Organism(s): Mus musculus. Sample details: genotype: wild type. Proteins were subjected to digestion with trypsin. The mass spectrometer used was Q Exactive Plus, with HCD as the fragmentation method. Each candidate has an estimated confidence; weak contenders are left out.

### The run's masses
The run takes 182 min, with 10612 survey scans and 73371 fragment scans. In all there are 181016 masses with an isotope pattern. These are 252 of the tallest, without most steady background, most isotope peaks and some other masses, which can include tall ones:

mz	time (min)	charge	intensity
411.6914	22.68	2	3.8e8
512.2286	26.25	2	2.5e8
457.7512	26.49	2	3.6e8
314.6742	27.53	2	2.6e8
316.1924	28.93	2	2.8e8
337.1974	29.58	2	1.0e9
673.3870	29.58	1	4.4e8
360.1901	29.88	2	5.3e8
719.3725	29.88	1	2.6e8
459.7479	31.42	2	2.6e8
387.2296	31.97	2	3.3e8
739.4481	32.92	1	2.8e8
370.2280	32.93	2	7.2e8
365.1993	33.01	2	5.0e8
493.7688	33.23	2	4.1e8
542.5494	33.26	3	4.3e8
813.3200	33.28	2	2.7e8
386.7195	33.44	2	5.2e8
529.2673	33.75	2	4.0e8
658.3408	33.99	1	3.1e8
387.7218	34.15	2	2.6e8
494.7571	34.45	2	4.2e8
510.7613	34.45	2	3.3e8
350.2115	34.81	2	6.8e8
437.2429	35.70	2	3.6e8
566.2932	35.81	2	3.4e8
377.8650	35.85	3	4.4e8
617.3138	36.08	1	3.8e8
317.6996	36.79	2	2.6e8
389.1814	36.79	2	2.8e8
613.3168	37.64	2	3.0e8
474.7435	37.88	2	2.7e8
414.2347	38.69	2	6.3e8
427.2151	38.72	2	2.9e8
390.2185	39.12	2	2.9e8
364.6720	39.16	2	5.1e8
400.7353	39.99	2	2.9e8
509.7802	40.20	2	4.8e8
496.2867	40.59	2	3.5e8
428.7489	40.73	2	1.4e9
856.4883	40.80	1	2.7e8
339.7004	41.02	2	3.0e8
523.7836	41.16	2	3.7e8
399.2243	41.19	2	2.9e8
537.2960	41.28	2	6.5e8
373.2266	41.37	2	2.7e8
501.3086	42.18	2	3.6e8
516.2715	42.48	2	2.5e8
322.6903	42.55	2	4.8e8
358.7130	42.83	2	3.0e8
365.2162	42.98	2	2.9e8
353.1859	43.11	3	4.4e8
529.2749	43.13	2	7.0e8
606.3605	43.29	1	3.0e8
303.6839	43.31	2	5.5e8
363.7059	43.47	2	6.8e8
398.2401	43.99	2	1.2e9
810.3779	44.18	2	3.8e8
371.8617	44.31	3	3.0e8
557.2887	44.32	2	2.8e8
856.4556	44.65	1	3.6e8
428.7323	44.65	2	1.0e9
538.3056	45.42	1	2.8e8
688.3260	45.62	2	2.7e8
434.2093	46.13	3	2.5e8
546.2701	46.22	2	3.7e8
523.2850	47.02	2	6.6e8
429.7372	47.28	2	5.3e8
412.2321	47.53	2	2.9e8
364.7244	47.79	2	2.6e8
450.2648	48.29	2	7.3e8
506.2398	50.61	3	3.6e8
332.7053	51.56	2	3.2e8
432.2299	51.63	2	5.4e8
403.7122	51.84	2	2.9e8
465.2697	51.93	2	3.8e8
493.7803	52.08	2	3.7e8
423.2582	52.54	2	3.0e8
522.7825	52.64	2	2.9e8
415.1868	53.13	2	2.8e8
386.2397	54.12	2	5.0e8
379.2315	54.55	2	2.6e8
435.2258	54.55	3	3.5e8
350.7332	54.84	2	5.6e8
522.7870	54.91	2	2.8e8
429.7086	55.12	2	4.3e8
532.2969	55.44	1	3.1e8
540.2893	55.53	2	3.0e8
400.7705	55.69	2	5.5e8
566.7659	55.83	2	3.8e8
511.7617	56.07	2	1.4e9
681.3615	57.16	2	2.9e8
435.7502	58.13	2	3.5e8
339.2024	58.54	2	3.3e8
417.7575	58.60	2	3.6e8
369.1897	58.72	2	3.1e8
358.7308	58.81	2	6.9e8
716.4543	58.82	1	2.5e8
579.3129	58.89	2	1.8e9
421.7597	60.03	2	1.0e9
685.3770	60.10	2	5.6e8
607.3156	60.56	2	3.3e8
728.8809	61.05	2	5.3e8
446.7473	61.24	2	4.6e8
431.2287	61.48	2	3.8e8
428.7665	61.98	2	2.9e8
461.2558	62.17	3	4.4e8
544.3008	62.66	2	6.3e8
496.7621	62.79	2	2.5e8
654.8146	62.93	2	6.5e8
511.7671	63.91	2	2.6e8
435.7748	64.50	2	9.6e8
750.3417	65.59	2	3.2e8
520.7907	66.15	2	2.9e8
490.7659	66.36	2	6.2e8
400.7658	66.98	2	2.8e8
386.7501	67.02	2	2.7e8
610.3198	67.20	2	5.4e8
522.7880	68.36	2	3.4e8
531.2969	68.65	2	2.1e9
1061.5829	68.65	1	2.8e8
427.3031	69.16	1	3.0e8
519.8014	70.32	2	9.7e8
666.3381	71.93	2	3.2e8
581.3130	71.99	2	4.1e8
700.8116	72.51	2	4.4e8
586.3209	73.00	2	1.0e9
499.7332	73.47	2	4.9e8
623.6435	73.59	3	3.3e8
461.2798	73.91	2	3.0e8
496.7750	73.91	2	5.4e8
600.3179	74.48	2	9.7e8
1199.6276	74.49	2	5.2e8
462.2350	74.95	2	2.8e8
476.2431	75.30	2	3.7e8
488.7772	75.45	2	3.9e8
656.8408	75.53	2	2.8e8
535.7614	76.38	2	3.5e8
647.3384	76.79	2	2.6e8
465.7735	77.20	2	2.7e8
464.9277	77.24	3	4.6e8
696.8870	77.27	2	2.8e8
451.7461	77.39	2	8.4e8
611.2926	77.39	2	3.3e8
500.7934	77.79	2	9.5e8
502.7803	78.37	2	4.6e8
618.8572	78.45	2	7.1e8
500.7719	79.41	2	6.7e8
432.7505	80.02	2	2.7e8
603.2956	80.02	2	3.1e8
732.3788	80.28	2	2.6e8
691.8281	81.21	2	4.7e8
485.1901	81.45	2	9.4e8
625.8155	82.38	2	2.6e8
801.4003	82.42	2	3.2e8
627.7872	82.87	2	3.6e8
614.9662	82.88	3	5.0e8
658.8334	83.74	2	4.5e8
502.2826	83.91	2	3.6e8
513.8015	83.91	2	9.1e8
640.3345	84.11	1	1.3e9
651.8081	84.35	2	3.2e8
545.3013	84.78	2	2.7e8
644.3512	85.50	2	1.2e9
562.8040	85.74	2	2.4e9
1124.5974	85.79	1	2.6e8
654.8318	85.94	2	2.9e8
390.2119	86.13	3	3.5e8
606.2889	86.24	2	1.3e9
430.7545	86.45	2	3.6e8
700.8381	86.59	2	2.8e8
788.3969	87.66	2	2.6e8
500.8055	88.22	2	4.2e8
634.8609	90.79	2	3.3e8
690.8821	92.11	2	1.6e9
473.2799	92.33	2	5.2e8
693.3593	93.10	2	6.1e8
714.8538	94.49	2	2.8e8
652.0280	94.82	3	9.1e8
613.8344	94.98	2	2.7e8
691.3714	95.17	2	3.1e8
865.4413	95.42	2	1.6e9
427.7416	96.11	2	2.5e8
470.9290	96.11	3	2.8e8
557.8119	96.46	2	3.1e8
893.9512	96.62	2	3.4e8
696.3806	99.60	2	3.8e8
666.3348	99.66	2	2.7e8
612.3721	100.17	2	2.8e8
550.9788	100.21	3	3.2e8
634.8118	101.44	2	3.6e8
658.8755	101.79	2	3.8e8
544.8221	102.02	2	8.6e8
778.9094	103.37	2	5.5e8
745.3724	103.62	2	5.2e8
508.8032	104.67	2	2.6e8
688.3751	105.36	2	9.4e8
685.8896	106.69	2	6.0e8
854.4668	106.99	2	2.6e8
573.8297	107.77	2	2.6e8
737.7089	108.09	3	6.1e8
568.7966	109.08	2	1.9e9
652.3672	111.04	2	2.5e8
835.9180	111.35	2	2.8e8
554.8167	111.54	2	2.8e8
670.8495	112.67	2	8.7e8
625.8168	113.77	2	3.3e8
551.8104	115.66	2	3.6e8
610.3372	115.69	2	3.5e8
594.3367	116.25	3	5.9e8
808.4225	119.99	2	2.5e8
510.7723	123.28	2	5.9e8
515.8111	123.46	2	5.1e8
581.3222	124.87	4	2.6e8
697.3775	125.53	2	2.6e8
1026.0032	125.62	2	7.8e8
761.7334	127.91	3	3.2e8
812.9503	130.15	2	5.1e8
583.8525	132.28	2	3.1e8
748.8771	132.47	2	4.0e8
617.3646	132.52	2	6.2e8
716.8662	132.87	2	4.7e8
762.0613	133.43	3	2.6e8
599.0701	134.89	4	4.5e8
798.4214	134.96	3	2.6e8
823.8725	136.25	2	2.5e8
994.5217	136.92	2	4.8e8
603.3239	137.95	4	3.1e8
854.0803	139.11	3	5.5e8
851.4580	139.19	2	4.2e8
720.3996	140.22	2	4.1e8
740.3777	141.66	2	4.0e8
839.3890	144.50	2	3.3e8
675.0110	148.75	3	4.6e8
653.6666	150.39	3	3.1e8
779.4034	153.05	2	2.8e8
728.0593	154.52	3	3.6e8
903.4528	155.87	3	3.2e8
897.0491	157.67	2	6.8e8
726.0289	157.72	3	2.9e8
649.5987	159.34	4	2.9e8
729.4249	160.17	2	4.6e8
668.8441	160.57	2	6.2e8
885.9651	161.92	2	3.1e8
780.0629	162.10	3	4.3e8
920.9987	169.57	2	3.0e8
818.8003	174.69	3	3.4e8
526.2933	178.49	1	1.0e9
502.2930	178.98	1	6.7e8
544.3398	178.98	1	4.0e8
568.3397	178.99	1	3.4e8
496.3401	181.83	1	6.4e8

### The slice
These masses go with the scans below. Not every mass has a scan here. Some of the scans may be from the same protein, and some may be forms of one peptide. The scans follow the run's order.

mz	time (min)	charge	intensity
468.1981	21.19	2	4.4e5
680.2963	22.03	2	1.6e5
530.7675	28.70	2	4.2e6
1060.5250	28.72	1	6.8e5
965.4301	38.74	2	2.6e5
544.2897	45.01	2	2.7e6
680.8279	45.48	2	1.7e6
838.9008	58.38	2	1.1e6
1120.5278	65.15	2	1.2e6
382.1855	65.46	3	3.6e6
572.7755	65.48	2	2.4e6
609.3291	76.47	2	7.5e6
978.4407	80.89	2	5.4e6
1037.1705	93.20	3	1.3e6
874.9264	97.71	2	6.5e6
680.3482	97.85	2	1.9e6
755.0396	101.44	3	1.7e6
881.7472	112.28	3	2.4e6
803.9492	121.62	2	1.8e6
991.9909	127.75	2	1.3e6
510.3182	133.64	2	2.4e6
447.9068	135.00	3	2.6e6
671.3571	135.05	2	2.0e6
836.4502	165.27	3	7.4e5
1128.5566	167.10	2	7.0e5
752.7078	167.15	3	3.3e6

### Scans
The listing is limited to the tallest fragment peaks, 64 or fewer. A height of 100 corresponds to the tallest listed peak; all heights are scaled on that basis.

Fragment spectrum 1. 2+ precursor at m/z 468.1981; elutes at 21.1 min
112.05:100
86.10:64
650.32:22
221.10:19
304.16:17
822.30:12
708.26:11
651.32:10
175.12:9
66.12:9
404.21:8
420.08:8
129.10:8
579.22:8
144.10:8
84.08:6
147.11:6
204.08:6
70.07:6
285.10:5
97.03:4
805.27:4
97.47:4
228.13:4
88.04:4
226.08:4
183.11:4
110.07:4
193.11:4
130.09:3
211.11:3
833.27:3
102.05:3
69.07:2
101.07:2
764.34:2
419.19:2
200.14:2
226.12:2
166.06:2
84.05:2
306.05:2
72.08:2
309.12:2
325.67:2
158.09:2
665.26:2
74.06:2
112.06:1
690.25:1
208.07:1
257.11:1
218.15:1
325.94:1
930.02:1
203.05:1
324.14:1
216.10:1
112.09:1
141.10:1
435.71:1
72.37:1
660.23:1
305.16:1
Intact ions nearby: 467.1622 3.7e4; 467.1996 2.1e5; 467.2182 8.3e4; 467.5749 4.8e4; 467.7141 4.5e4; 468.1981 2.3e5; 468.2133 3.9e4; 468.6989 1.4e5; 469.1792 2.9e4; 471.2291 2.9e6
Interpretation: INEC[+57.0215]DER
Certainty: 99%
Marked peaks: 86.10 imm. L/I; 304.16 y2; 822.30 y6; 708.26 y5; 175.12 y1; 579.22 y4; 805.27 y6-NH3; 228.13 b2; 88.04 imm. D; 211.11 b2-NH3; 102.05 imm. E; 419.19 y3; 200.14 a2; 84.05 imm. E-H2O; 158.09 y1-NH3; 690.25 y5-H2O; 112.09 imm. R-NH3

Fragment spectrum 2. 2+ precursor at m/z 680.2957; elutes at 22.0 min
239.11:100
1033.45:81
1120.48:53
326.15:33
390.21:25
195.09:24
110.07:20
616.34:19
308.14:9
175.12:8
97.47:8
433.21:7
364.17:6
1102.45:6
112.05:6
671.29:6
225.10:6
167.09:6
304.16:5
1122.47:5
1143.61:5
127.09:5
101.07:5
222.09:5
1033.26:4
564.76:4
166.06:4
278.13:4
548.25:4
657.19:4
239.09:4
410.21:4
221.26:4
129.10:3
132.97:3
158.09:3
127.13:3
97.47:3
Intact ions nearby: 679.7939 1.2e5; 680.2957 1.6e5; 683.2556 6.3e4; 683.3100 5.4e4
Interpretation: THSPATSEDEER isolated at M+1
Certainty: 90%
Marked peaks: 239.11 b2; 1033.45 y9; 1120.48 y10; 326.15 b3; 110.07 imm. H; 308.14 b3-H2O; 175.12 y1; 433.21 y3; 671.29 precursor-NH3²⁺; 225.10 internal HS; 304.16 y2; 158.09 y1-NH3

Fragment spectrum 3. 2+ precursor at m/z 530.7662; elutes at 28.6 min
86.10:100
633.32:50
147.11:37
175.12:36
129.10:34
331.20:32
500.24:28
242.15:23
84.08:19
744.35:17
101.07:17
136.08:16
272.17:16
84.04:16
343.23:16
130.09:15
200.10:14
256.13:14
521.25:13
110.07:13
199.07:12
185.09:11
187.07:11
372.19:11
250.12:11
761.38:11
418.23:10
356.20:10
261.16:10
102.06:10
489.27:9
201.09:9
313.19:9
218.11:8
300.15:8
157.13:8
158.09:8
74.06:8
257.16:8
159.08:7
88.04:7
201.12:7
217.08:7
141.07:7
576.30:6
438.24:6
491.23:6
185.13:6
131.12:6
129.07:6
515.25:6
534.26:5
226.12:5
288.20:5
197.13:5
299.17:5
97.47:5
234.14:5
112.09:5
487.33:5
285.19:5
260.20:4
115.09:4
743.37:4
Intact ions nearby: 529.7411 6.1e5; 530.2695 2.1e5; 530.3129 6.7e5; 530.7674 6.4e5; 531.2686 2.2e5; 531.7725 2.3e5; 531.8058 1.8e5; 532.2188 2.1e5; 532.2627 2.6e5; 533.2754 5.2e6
Interpretation: ADLQGSASPSK
Certainty: 99%
Marked peaks: 86.10 imm. L/I; 633.32 y7; 147.11 y1; 129.10 y1-H2O; 331.20 y3; 242.15 internal LQ; 84.08 imm. K-NH3; 744.35 y8-NH3; 101.07 imm. Q; 84.04 imm. Q-NH3; 130.09 y1-NH3; 256.13 internal ASP; 185.09 internal SP; 187.07 b2; 372.19 y8-H2O²⁺; 761.38 y8; 418.23 y4; 489.27 y5; 313.19 y3-H2O; 300.15 b3; 159.08 a2; 88.04 imm. D; 576.30 y6; 299.17 internal LQG; 234.14 y2; 743.37 y8-H2O

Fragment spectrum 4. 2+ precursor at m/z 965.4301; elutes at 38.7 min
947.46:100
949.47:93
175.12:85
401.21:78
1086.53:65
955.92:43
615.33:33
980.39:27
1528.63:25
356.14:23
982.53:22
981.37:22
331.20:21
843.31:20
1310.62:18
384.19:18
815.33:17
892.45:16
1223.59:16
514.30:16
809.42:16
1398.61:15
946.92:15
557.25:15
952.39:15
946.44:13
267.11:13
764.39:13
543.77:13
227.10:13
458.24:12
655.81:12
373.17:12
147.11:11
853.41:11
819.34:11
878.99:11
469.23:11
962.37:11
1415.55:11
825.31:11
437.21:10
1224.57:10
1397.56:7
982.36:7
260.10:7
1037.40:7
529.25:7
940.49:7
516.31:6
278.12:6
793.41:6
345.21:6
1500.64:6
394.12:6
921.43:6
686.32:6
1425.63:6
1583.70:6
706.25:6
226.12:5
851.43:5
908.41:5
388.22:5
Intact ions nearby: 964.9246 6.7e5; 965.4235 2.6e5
Interpretation: GGSGGSTDSHHGGASYIPER isolated at M+1
Certainty: 99%
Marked peaks: 949.47 y9; 175.12 y1; 401.21 y3; 1086.53 y10; 955.92 precursor-H2O²⁺; 980.39 b11; 1528.63 b17; 843.31 b10; 1310.62 y12; 384.19 y3-NH3; 815.33 a10; 892.45 y8; 1223.59 y11; 514.30 y4; 952.39 a11; 764.39 y6; 543.77 y10²⁺; 227.10 internal PE; 655.81 y12²⁺; 962.37 b11-H2O; 1415.55 b16; 825.31 b10-H2O; 1037.40 b12; 1500.64 a17; 1425.63 y13

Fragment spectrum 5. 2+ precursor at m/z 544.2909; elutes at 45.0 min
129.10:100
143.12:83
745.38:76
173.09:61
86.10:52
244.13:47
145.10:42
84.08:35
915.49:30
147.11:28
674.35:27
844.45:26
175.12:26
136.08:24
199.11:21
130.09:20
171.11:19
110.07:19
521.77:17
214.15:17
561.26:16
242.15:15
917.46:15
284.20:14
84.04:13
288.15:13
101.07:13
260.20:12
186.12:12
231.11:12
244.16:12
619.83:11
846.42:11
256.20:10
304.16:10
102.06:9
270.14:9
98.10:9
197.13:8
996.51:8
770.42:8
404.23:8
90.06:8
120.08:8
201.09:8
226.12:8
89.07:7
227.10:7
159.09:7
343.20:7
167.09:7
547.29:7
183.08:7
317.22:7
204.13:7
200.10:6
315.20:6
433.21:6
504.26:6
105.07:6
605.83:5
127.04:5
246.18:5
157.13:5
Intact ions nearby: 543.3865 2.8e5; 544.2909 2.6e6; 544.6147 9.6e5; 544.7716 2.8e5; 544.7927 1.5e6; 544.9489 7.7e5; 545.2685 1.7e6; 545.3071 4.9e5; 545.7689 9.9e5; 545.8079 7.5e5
Interpretation: TAAVALQEER
Certainty: 99%
Marked peaks: 745.38 y6; 173.09 b2; 86.10 imm. L/I; 244.13 b3; 145.10 a2; 915.49 y8; 674.35 y5; 844.45 y7; 175.12 y1; 561.26 y4; 242.15 internal AAV; 284.20 internal VAL; 84.04 imm. E-H2O; 101.07 imm. Q; 304.16 y2; 102.06 imm. E; 226.12 b3-H2O; 433.21 y3

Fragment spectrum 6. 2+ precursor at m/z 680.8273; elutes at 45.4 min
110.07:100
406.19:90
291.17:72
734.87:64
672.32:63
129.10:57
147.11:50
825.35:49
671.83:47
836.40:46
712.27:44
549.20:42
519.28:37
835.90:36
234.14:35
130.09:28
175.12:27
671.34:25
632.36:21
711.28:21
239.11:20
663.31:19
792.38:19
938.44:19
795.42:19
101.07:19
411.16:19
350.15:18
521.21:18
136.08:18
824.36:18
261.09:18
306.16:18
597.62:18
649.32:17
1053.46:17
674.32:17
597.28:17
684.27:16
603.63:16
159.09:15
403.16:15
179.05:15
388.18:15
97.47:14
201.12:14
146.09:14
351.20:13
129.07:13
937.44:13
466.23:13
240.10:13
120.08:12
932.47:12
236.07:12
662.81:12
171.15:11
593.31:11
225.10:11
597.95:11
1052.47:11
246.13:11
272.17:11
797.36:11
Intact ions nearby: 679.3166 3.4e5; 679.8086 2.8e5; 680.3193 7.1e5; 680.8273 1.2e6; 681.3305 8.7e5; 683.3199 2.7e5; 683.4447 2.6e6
Interpretation: QQGDHYILN[+0.9840]GSK
Certainty: 99%
Marked peaks: 110.07 imm. H; 406.19 y4; 291.17 y3; 672.32 precursor-NH3²⁺; 129.10 y1-H2O; 147.11 y1; 825.35 b7-NH3; 671.83 precursor-H2O²⁺; 712.27 b6-NH3; 549.20 b5-NH3; 519.28 y5; 234.14 y2; 130.09 y1-NH3; 632.36 y6; 711.28 b6-H2O; 239.11 b2-H2O; 938.44 b8-NH3; 795.42 y7; 101.07 a1; 411.16 b4-H2O; 136.08 imm. Y; 824.36 b7-H2O; 1053.46 b9-NH3; 388.18 y4-H2O; 240.10 b2-NH3; 1052.47 b9-H2O

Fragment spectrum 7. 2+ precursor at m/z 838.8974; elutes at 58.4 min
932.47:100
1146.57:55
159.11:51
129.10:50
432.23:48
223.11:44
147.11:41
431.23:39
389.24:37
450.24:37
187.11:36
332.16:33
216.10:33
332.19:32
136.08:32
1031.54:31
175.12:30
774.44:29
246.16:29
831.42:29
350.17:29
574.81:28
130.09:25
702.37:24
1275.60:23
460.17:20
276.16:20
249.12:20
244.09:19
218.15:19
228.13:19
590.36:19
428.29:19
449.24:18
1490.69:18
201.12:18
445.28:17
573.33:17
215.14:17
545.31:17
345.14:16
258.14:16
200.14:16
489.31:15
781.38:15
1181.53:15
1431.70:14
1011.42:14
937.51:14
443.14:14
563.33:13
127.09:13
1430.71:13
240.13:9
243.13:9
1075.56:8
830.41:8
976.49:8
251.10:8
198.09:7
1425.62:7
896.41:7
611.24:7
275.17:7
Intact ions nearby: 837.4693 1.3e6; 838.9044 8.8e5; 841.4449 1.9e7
Interpretation: SVTNEDVTQ[+0.9840]EQLGGAK
Certainty: 99%
Marked peaks: 932.47 y9; 1146.57 y11; 159.11 a2; 129.10 y1-H2O; 147.11 y1; 187.11 b2; 332.19 y4; 1031.54 y10; 831.42 y8; 130.09 y1-NH3; 702.37 y7; 1275.60 y12; 460.17 internal TNED; 218.15 y2; 228.13 internal LGG; 1490.69 y14; 201.12 y2-NH3; 445.28 y5; 573.33 y6; 345.14 internal TNE; 258.14 y3-NH3; 200.14 y2-H2O; 275.17 y3

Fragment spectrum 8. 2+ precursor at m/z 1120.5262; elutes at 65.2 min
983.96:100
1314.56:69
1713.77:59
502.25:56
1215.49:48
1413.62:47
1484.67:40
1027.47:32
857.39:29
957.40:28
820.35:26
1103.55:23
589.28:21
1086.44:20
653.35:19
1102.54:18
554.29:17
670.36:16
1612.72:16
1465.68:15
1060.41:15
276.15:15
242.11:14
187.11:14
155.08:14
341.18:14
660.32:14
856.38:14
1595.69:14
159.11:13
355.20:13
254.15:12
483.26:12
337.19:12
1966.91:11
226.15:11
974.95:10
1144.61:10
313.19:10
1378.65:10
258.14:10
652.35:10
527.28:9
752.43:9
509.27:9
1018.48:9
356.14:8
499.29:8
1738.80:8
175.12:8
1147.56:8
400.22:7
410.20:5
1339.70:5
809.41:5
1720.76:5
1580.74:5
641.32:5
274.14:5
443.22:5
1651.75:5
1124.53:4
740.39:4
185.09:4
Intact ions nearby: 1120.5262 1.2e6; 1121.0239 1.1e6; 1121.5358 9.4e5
Interpretation: SVSPGVTQAVVEEHC[+57.0215]ASPEEK
Certainty: 99%
Marked peaks: 983.96 y18²⁺; 1314.56 y11; 1713.77 y15; 502.25 y4; 1215.49 y10; 1413.62 y12; 1484.67 y13; 1027.47 y19²⁺; 857.39 y15²⁺; 957.40 y8; 820.35 y7; 589.28 y5; 1086.44 y9; 554.29 internal PGVTQA; 1612.72 y14; 276.15 y2; 242.11 internal SPG; 187.11 b2; 155.08 internal PG; 341.18 internal VSPG; 660.32 y6; 1595.69 y14-NH3; 159.11 a2; 355.20 internal PGVT; 254.15 internal PGV; 483.26 internal PGVTQ; 1966.91 y18; 974.95 y18-H2O²⁺; 258.14 y2-H2O; 527.28 b6; 509.27 b6-H2O; 356.14 internal PEE; 499.29 a6; 1738.80 b17; 400.22 internal VTQA; 410.20 b5-H2O; 809.41 b9-H2O; 1580.74 b15; 274.14 b3; 185.09 internal SP

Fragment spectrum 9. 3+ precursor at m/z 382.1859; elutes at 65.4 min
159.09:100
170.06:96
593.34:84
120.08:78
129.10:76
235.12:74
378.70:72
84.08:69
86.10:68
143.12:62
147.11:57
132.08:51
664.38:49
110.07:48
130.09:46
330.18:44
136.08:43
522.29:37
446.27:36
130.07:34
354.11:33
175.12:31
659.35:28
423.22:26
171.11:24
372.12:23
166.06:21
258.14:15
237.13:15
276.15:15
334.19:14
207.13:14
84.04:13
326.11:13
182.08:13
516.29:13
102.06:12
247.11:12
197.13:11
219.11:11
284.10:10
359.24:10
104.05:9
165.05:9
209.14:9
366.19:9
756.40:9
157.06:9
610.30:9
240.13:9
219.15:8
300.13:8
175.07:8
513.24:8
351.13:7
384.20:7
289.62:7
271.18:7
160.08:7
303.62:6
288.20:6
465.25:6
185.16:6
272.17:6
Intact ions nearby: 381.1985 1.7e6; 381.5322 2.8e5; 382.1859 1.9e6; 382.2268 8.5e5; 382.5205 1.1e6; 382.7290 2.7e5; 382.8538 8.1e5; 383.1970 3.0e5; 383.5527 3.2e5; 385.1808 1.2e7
Interpretation: WSDPHVFEK
Certainty: 99%
Marked peaks: 159.09 imm. W; 120.08 imm. F; 129.10 y1-H2O; 378.70 y6²⁺; 84.08 imm. K-NH3; 147.11 y1; 110.07 imm. H; 130.09 y1-NH3; 330.18 y5²⁺; 522.29 y4; 659.35 y5; 423.22 y3; 258.14 y2-H2O; 276.15 y2; 334.19 internal PHV; 84.04 imm. E-H2O; 102.06 imm. E; 756.40 y6; 610.30 internal PHVFE; 513.24 internal HVFE; 384.20 internal HVF

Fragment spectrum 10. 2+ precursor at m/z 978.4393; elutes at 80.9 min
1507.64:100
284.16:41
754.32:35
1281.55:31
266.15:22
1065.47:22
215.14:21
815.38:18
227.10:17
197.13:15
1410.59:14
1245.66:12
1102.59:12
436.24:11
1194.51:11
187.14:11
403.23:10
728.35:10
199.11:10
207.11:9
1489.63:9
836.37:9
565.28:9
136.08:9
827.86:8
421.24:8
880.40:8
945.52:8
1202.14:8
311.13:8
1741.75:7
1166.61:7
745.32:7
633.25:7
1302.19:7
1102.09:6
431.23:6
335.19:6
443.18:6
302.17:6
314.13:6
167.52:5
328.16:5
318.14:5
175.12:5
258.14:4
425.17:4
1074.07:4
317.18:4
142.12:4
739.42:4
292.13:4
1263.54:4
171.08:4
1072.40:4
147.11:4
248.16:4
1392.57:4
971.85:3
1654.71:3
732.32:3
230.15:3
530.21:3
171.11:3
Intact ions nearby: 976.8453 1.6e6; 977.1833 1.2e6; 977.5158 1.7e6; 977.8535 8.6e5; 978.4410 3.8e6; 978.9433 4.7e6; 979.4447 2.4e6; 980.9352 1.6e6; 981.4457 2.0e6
Interpretation: ITSFPESESYSYETSTK
Certainty: 99%
Marked peaks: 1507.64 y13; 284.16 b3-H2O; 754.32 y13²⁺; 1281.55 y11; 1065.47 y9; 215.14 b2; 815.38 y7; 227.10 internal PE; 197.13 b2-H2O; 1410.59 y12; 436.24 y4; 1194.51 y10; 187.14 a2; 728.35 y6; 199.11 internal PE-CO; 1489.63 y13-H2O; 565.28 y5; 136.08 imm. Y; 827.86 y14²⁺; 1741.75 y15; 745.32 y13-H2O²⁺; 431.23 b4-H2O; 335.19 y3; 443.18 internal PESE; 302.17 b3; 314.13 internal PES; 317.18 y3-H2O; 1263.54 y11-H2O; 147.11 y1; 248.16 y2; 1392.57 y12-H2O; 1654.71 y14; 230.15 y2-H2O; 530.21 internal PESES

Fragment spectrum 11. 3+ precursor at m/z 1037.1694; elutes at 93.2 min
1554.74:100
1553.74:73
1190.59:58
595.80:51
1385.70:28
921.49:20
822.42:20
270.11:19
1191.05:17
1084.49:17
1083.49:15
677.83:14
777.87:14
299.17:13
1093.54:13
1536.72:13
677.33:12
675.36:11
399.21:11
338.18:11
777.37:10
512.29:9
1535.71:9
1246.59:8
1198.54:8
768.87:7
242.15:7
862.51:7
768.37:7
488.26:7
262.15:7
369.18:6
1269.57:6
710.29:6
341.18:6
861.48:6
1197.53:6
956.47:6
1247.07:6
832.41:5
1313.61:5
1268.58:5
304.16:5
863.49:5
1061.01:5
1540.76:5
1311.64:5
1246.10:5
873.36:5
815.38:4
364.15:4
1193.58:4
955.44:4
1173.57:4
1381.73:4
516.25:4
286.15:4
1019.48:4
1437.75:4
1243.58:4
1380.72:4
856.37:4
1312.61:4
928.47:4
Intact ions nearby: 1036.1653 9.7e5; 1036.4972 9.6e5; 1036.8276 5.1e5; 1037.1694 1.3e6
Interpretation: no confident match

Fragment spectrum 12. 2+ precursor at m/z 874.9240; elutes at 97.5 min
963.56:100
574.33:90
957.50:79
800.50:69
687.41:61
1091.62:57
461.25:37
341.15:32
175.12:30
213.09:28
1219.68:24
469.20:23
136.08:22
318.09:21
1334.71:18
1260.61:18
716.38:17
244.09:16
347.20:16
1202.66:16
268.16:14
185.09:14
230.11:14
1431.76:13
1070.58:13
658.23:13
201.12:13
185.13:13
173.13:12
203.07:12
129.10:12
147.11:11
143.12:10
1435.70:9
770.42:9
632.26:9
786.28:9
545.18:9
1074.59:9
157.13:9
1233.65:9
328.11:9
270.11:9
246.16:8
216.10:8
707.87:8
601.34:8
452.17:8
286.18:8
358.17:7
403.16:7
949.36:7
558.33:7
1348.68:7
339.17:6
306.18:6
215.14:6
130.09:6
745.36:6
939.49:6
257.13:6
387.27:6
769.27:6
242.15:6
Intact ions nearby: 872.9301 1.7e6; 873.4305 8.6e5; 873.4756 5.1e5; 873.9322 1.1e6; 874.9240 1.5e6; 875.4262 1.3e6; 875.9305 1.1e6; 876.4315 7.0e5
Interpretation: SDDPDQQYLILNTAR
Certainty: 99%
Marked peaks: 963.56 y8; 574.33 y5; 800.50 y7; 687.41 y6; 1091.62 y9; 461.25 y4; 341.15 internal PDQ; 175.12 y1; 213.09 internal DP; 1219.68 y10; 469.20 internal PDQQ; 136.08 imm. Y; 318.09 b3; 1334.71 y11; 716.38 y12²⁺; 244.09 internal DQ; 347.20 y3; 1202.66 y10-NH3; 185.09 internal DP-CO; 1431.76 y12; 658.23 b6; 203.07 b2; 632.26 internal PDQQY; 1074.59 y9-NH3; 328.11 internal DDP; 246.16 y2; 216.10 internal NT; 707.87 y12-NH3²⁺; 601.34 y10-H2O²⁺; 257.13 internal QQ

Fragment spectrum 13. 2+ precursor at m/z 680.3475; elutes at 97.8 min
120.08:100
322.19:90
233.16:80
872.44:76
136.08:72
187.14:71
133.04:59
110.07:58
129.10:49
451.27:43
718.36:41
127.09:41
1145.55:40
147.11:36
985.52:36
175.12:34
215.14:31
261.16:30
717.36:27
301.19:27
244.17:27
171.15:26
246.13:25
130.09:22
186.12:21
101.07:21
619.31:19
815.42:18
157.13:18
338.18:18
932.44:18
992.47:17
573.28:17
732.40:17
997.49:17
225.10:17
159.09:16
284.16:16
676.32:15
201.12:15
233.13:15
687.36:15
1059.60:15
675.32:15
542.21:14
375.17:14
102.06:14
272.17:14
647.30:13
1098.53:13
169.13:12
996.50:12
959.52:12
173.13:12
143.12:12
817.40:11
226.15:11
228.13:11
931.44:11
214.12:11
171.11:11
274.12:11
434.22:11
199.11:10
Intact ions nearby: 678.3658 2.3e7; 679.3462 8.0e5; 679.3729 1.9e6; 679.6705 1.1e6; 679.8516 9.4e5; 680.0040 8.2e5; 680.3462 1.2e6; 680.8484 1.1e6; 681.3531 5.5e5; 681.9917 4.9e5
Interpretation: TLC[+57.0215]LGGAHIDFR
Certainty: 99%
Marked peaks: 120.08 imm. F; 322.19 y2; 872.44 y8; 187.14 a2; 133.04 imm. C(cam); 110.07 imm. H; 1145.55 y10; 985.52 y9; 175.12 y1; 215.14 b2; 815.42 y7; 573.28 y10²⁺; 687.36 y5; 375.17 b3; 228.13 internal LGG

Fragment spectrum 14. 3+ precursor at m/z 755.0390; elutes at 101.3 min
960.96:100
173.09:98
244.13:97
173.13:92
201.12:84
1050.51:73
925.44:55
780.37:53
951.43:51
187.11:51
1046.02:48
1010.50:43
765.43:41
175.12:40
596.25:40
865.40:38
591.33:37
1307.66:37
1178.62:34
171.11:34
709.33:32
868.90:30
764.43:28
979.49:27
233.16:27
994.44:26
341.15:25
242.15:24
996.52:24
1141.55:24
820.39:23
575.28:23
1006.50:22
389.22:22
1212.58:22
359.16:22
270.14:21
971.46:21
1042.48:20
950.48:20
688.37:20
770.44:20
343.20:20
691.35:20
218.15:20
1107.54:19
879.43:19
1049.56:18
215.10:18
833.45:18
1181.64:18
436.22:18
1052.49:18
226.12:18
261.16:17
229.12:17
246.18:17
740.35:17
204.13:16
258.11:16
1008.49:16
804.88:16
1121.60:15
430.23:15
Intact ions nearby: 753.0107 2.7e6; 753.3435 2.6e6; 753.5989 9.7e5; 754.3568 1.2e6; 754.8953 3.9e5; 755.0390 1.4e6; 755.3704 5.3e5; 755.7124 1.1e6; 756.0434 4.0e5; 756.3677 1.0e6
Interpretation: TAAVALQEEREDAVALC[+57.0215]SMAK
Certainty: 99%
Marked peaks: 960.96 y17²⁺; 173.09 b2; 244.13 b3; 201.12 y2-NH3; 925.44 y16²⁺; 780.37 y7; 1046.02 y19²⁺; 1010.50 y18²⁺; 596.25 y5; 171.11 internal AV; 709.33 y6; 868.90 y15²⁺; 242.15 internal LQ; 950.48 y9; 343.20 b4; 218.15 y2; 879.43 y8; 436.22 y4; 226.12 b3-H2O; 740.35 y13²⁺; 258.11 internal QE; 804.88 y14²⁺

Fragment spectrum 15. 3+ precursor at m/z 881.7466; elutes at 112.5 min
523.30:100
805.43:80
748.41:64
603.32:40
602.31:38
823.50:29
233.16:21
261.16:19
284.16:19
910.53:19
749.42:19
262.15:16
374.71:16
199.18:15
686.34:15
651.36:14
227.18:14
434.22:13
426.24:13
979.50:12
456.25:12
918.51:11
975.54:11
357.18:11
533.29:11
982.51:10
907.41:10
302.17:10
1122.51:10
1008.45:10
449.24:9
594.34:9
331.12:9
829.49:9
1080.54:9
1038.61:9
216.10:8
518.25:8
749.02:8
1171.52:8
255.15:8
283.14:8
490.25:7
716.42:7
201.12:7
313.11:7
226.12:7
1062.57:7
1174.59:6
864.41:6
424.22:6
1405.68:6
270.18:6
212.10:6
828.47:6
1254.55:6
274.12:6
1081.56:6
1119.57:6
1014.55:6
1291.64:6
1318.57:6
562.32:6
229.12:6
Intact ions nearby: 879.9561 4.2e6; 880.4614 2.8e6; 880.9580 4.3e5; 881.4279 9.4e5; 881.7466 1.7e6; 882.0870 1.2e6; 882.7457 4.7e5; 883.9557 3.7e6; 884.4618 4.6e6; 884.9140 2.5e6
Interpretation: STLFLSTDAGDEDGGDSGLGPGAPPGPR
Certainty: 90%
Marked peaks: 523.30 y5; 805.43 y9; 748.41 y8; 233.16 internal LF-CO; 261.16 internal LF; 284.16 b3-H2O; 262.15 y5²⁺; 374.71 y8²⁺; 651.36 y7; 426.24 y4; 918.51 y10; 975.54 y11; 302.17 b3; 449.24 b4; 594.34 y6; 1171.52 y25²⁺; 255.15 y2-NH3; 283.14 internal GPGA; 201.12 internal LS; 226.12 internal PGA; 1062.57 y12; 212.10 internal GPG; 1291.64 y15; 562.32 b5

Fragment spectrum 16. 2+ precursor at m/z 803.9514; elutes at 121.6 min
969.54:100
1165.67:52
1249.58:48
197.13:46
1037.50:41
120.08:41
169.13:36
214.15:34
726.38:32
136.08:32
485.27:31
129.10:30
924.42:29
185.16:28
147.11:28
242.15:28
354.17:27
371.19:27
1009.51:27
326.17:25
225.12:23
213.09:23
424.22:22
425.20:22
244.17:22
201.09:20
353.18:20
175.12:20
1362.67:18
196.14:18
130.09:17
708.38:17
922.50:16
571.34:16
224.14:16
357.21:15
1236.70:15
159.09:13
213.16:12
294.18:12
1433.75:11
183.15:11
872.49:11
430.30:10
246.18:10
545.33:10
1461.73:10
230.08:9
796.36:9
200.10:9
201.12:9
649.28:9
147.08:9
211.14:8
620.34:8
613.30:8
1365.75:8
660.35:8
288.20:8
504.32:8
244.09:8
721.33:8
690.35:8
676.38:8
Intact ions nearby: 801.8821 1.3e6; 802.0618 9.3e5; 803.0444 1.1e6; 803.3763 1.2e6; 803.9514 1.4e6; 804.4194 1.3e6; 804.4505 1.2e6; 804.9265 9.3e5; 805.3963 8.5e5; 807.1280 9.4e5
Interpretation: QLEAPVPPVMTSLPK
Certainty: 99%
Marked peaks: 969.54 y9; 1165.67 y11; 214.15 a2; 485.27 y9²⁺; 129.10 y1-H2O; 147.11 y1; 242.15 b2; 354.17 b3-NH3; 371.19 b3; 225.12 b2-NH3; 424.22 b4-H2O; 425.20 b4-NH3; 244.17 y2; 353.18 b3-H2O; 130.09 y1-NH3; 224.14 b2-H2O; 1236.70 y12; 294.18 internal PVP; 872.49 y8; 545.33 y5; 620.34 b6-H2O; 613.30 internal PPVMTS; 1365.75 y13

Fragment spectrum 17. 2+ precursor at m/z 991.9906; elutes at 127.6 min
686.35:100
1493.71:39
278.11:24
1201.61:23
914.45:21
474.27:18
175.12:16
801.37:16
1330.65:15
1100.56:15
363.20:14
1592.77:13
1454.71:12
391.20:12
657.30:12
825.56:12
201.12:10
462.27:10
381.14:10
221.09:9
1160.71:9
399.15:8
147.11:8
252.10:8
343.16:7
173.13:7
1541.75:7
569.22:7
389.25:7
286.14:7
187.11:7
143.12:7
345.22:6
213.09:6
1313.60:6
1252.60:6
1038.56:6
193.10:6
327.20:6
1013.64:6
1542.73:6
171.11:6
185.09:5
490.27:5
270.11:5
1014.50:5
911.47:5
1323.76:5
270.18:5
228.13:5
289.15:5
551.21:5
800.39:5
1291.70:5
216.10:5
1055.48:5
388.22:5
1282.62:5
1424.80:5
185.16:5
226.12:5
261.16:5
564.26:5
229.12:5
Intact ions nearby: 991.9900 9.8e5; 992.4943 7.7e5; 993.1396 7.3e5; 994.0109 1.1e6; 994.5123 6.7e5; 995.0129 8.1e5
Interpretation: LGGDVSPTQ[+0.9840]IDVSQFGSFK
Certainty: 65%
Other contenders: LGGDVSPTQIDVSQ[+0.9840]FGSFK 15%
The doubt is over which residue is modified.
Marked peaks (top candidate): 363.20 y3-H2O; 1454.71 y13; 147.11 y1; 343.16 b4; 1541.75 y14; 143.12 a2; 1252.60 b13-H2O; 171.11 b2; 228.13 b3; 800.39 y7

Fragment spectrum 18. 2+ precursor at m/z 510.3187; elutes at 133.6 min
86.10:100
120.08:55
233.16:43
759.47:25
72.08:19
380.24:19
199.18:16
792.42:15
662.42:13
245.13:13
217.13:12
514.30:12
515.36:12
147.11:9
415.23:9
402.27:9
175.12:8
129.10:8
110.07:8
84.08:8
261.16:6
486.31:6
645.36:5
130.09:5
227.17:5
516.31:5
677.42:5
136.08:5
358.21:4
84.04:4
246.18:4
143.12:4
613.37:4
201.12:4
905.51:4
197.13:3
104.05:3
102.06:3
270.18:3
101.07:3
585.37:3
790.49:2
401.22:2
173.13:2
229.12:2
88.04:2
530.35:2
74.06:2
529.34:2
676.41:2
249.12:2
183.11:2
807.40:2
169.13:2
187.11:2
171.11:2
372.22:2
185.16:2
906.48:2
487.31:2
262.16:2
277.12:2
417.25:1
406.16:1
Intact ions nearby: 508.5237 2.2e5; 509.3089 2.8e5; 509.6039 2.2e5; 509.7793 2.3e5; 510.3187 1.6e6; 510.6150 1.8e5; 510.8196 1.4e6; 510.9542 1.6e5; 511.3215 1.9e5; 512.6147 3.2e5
Interpretation: FIPFIGVVK
Certainty: 99%
Marked peaks: 86.10 imm. L/I; 120.08 imm. F; 233.16 a2; 759.47 y7; 72.08 imm. V; 380.24 y7²⁺; 662.42 y6; 245.13 internal PF; 217.13 internal PF-CO; 514.30 internal PFIGV; 515.36 y5; 147.11 y1; 415.23 internal PFIG; 402.27 y4; 129.10 y1-H2O; 84.08 imm. K-NH3; 261.16 b2; 130.09 y1-NH3; 358.21 b3; 246.18 y2; 143.12 internal IG-CO; 613.37 internal PFIGVV; 270.18 internal IGV; 171.11 internal IG; 417.25 internal FIGV

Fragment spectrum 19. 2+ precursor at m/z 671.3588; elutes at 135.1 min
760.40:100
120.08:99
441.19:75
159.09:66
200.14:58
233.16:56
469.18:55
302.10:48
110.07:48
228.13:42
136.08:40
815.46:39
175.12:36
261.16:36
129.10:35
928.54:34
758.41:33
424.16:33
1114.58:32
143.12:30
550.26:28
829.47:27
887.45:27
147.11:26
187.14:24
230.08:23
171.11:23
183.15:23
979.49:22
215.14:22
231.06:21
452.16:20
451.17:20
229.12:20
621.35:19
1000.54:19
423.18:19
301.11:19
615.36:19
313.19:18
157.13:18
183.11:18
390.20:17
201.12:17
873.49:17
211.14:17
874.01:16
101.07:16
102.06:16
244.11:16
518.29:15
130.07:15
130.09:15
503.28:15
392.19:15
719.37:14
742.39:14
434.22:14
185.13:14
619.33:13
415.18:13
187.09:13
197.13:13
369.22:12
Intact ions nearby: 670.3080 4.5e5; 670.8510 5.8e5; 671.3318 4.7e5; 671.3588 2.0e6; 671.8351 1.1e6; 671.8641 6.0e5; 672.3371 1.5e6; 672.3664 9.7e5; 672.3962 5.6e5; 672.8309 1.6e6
Interpretation: NLNLEHWLFR
Certainty: 99%
Marked peaks: 120.08 imm. F; 159.09 imm. W; 200.14 a2; 110.07 imm. H; 228.13 b2; 175.12 y1; 758.41 y5; 1114.58 y8; 887.45 y6; 621.35 y4; 1000.54 y7; 102.06 imm. E

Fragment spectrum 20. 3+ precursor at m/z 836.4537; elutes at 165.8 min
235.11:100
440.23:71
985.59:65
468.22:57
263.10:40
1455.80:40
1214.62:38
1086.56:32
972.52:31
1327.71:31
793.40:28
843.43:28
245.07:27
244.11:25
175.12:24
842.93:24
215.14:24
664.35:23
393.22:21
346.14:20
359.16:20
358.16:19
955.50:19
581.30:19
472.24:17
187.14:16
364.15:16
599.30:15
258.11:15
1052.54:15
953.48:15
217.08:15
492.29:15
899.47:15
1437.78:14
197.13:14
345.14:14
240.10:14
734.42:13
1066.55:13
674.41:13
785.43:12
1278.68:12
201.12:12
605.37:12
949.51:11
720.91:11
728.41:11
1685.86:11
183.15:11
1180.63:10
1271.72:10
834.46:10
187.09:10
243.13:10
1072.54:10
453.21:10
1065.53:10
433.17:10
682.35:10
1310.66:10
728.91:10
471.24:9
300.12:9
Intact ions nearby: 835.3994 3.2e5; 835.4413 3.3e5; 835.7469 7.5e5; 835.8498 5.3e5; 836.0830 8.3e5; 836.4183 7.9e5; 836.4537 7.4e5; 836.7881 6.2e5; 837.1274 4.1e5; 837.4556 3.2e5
Interpretation: [-17.0265]-QIGWLTEQLPSGGTAPTLALLTEK
Certainty: 90%
Marked peaks: 440.23 a4; 985.59 y9; 468.22 b4; 1455.80 y15; 359.16 internal TEQ; 955.50 y19-NH3²⁺; 581.30 b5; 472.24 internal LTEQ; 1052.54 b9; 1437.78 y15-H2O; 197.13 a2; 674.41 y6; 728.41 y15²⁺; 1271.72 y13; 682.35 b6
Probable co-eluting peptide: DFTSEQIDEILQNHTEIVFAR/3 at m/z 835.75, with 175.12 y1; 263.10 b2; 364.15 b3; 393.22 y3; 492.29 y4; 605.37 y5; 734.42 y6; 972.52 y8; 1086.56 y9; 1214.62 y10; 1327.71 y11

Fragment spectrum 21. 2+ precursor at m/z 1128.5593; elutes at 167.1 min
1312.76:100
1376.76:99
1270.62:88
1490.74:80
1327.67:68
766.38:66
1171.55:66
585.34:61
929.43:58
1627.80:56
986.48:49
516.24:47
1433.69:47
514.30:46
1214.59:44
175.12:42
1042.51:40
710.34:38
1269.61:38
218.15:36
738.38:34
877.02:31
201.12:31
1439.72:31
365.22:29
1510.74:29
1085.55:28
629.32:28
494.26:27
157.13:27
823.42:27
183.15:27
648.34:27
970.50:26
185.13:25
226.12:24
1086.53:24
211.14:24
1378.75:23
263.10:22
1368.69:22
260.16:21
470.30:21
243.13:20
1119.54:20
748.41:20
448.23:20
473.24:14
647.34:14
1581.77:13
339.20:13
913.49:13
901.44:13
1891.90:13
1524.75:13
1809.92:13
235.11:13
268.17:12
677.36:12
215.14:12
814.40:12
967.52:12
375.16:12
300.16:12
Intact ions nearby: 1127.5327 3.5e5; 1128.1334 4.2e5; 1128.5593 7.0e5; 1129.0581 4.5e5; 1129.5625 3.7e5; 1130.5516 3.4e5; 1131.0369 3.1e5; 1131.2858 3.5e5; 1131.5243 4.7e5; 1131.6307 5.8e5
Interpretation: AISDELHYLEVYLTDEFAK
Certainty: 99%
Marked peaks: 1270.62 b11; 1490.74 y12; 1327.67 y11; 766.38 b7; 1171.55 b10; 929.43 b8; 1627.80 y13; 986.48 y8; 516.24 b5; 1433.69 b12; 1214.59 y10; 1042.51 b9; 710.34 y6; 218.15 y2; 738.38 a7; 201.12 y2-NH3; 365.22 y3; 1085.55 y9; 629.32 b6; 494.26 y4; 157.13 a2; 823.42 y7; 185.13 b2; 243.13 internal EL; 1119.54 precursor-H2O²⁺; 901.44 a8; 1891.90 b16; 215.14 internal LT; 814.40 y13²⁺

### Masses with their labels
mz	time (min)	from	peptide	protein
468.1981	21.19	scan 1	INEC[+57.0215]DER	Fastkd2
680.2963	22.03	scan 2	THSPATSEDEER isolated at M+1	Shank1
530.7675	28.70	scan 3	ADLQGSASPSK	Pacs1
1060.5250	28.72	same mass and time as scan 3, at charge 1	ADLQGSASPSK	Pacs1
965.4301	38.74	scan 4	GGSGGSTDSHHGGASYIPER isolated at M+1	Shank1
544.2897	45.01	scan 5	TAAVALQEER	Acad8
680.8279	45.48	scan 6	QQGDHYILN[+0.9840]GSK	Acad8
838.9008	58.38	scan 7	SVTNEDVTQ[+0.9840]EQLGGAK	Pccb
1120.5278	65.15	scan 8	SVSPGVTQAVVEEHC[+57.0215]ASPEEK	Map1b
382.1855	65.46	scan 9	WSDPHVFEK	Mrs2
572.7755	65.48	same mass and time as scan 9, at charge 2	WSDPHVFEK	Mrs2
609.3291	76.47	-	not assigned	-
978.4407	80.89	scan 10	ITSFPESESYSYETSTK	Map1b
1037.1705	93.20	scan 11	not assigned	-
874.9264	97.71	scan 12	SDDPDQQYLILNTAR	Vps35
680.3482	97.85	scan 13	TLC[+57.0215]LGGAHIDFR	Shank1
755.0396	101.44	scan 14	TAAVALQEEREDAVALC[+57.0215]SMAK	Acad8
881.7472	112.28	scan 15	STLFLSTDAGDEDGGDSGLGPGAPPGPR	Shank1
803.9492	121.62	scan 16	QLEAPVPPVMTSLPK	Mrs2
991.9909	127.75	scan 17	LGGDVSPTQ[+0.9840]IDVSQFGSFK (site uncertain)	Map1b
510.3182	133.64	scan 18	FIPFIGVVK	Pacs1
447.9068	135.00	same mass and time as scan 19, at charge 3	NLNLEHWLFR	Mrs2
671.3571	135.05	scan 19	NLNLEHWLFR	Mrs2
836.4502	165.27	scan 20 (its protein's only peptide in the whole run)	[-17.0265]-QIGWLTEQLPSGGTAPTLALLTEK	Snta1 (rests on one peptide)
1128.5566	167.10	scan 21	AISDELHYLEVYLTDEFAK	Vps35
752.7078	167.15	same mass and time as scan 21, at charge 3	AISDELHYLEVYLTDEFAK	Vps35

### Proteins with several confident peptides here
- Scans 2, 4, 13 and 15: 4 peptides of SH3 and multiple ankyrin repeat domains protein 1 (Shank1, D3YZU1). These scans cover residues 2-13, 232-243, 1258-1285 and 1902-1921 of its 2167 residues.
- Scans 3 and 18: 2 peptides of Phosphofurin acidic cluster sorting protein 1 (Pacs1, Q8K212). These scans cover residues 486-496 and 743-751 of its 961 residues.
- Scans 5, 6 and 14: 3 peptides of Isobutyryl-CoA dehydrogenase, mitochondrial (Acad8, Q9D7B6). These scans cover residues 176-187 and 333-353 of its 413 residues.
- Scans 8, 10 and 17: 3 peptides of Microtubule-associated protein 1B (Map1b, P14873). These scans cover residues 1291-1311, 1492-1510 and 2010-2026 of its 2464 residues.
- Scans 9, 16 and 19: 3 peptides of Magnesium transporter MRS2 homolog, mitochondrial (Mrs2, Q5NCE8). These scans cover residues 147-156, 264-272 and 390-404 of its 434 residues.
- Scans 12 and 21: 2 peptides of Vacuolar protein sorting-associated protein 35 (Vps35, Q9EQH3). These scans cover residues 69-87 and 500-514 of its 796 residues.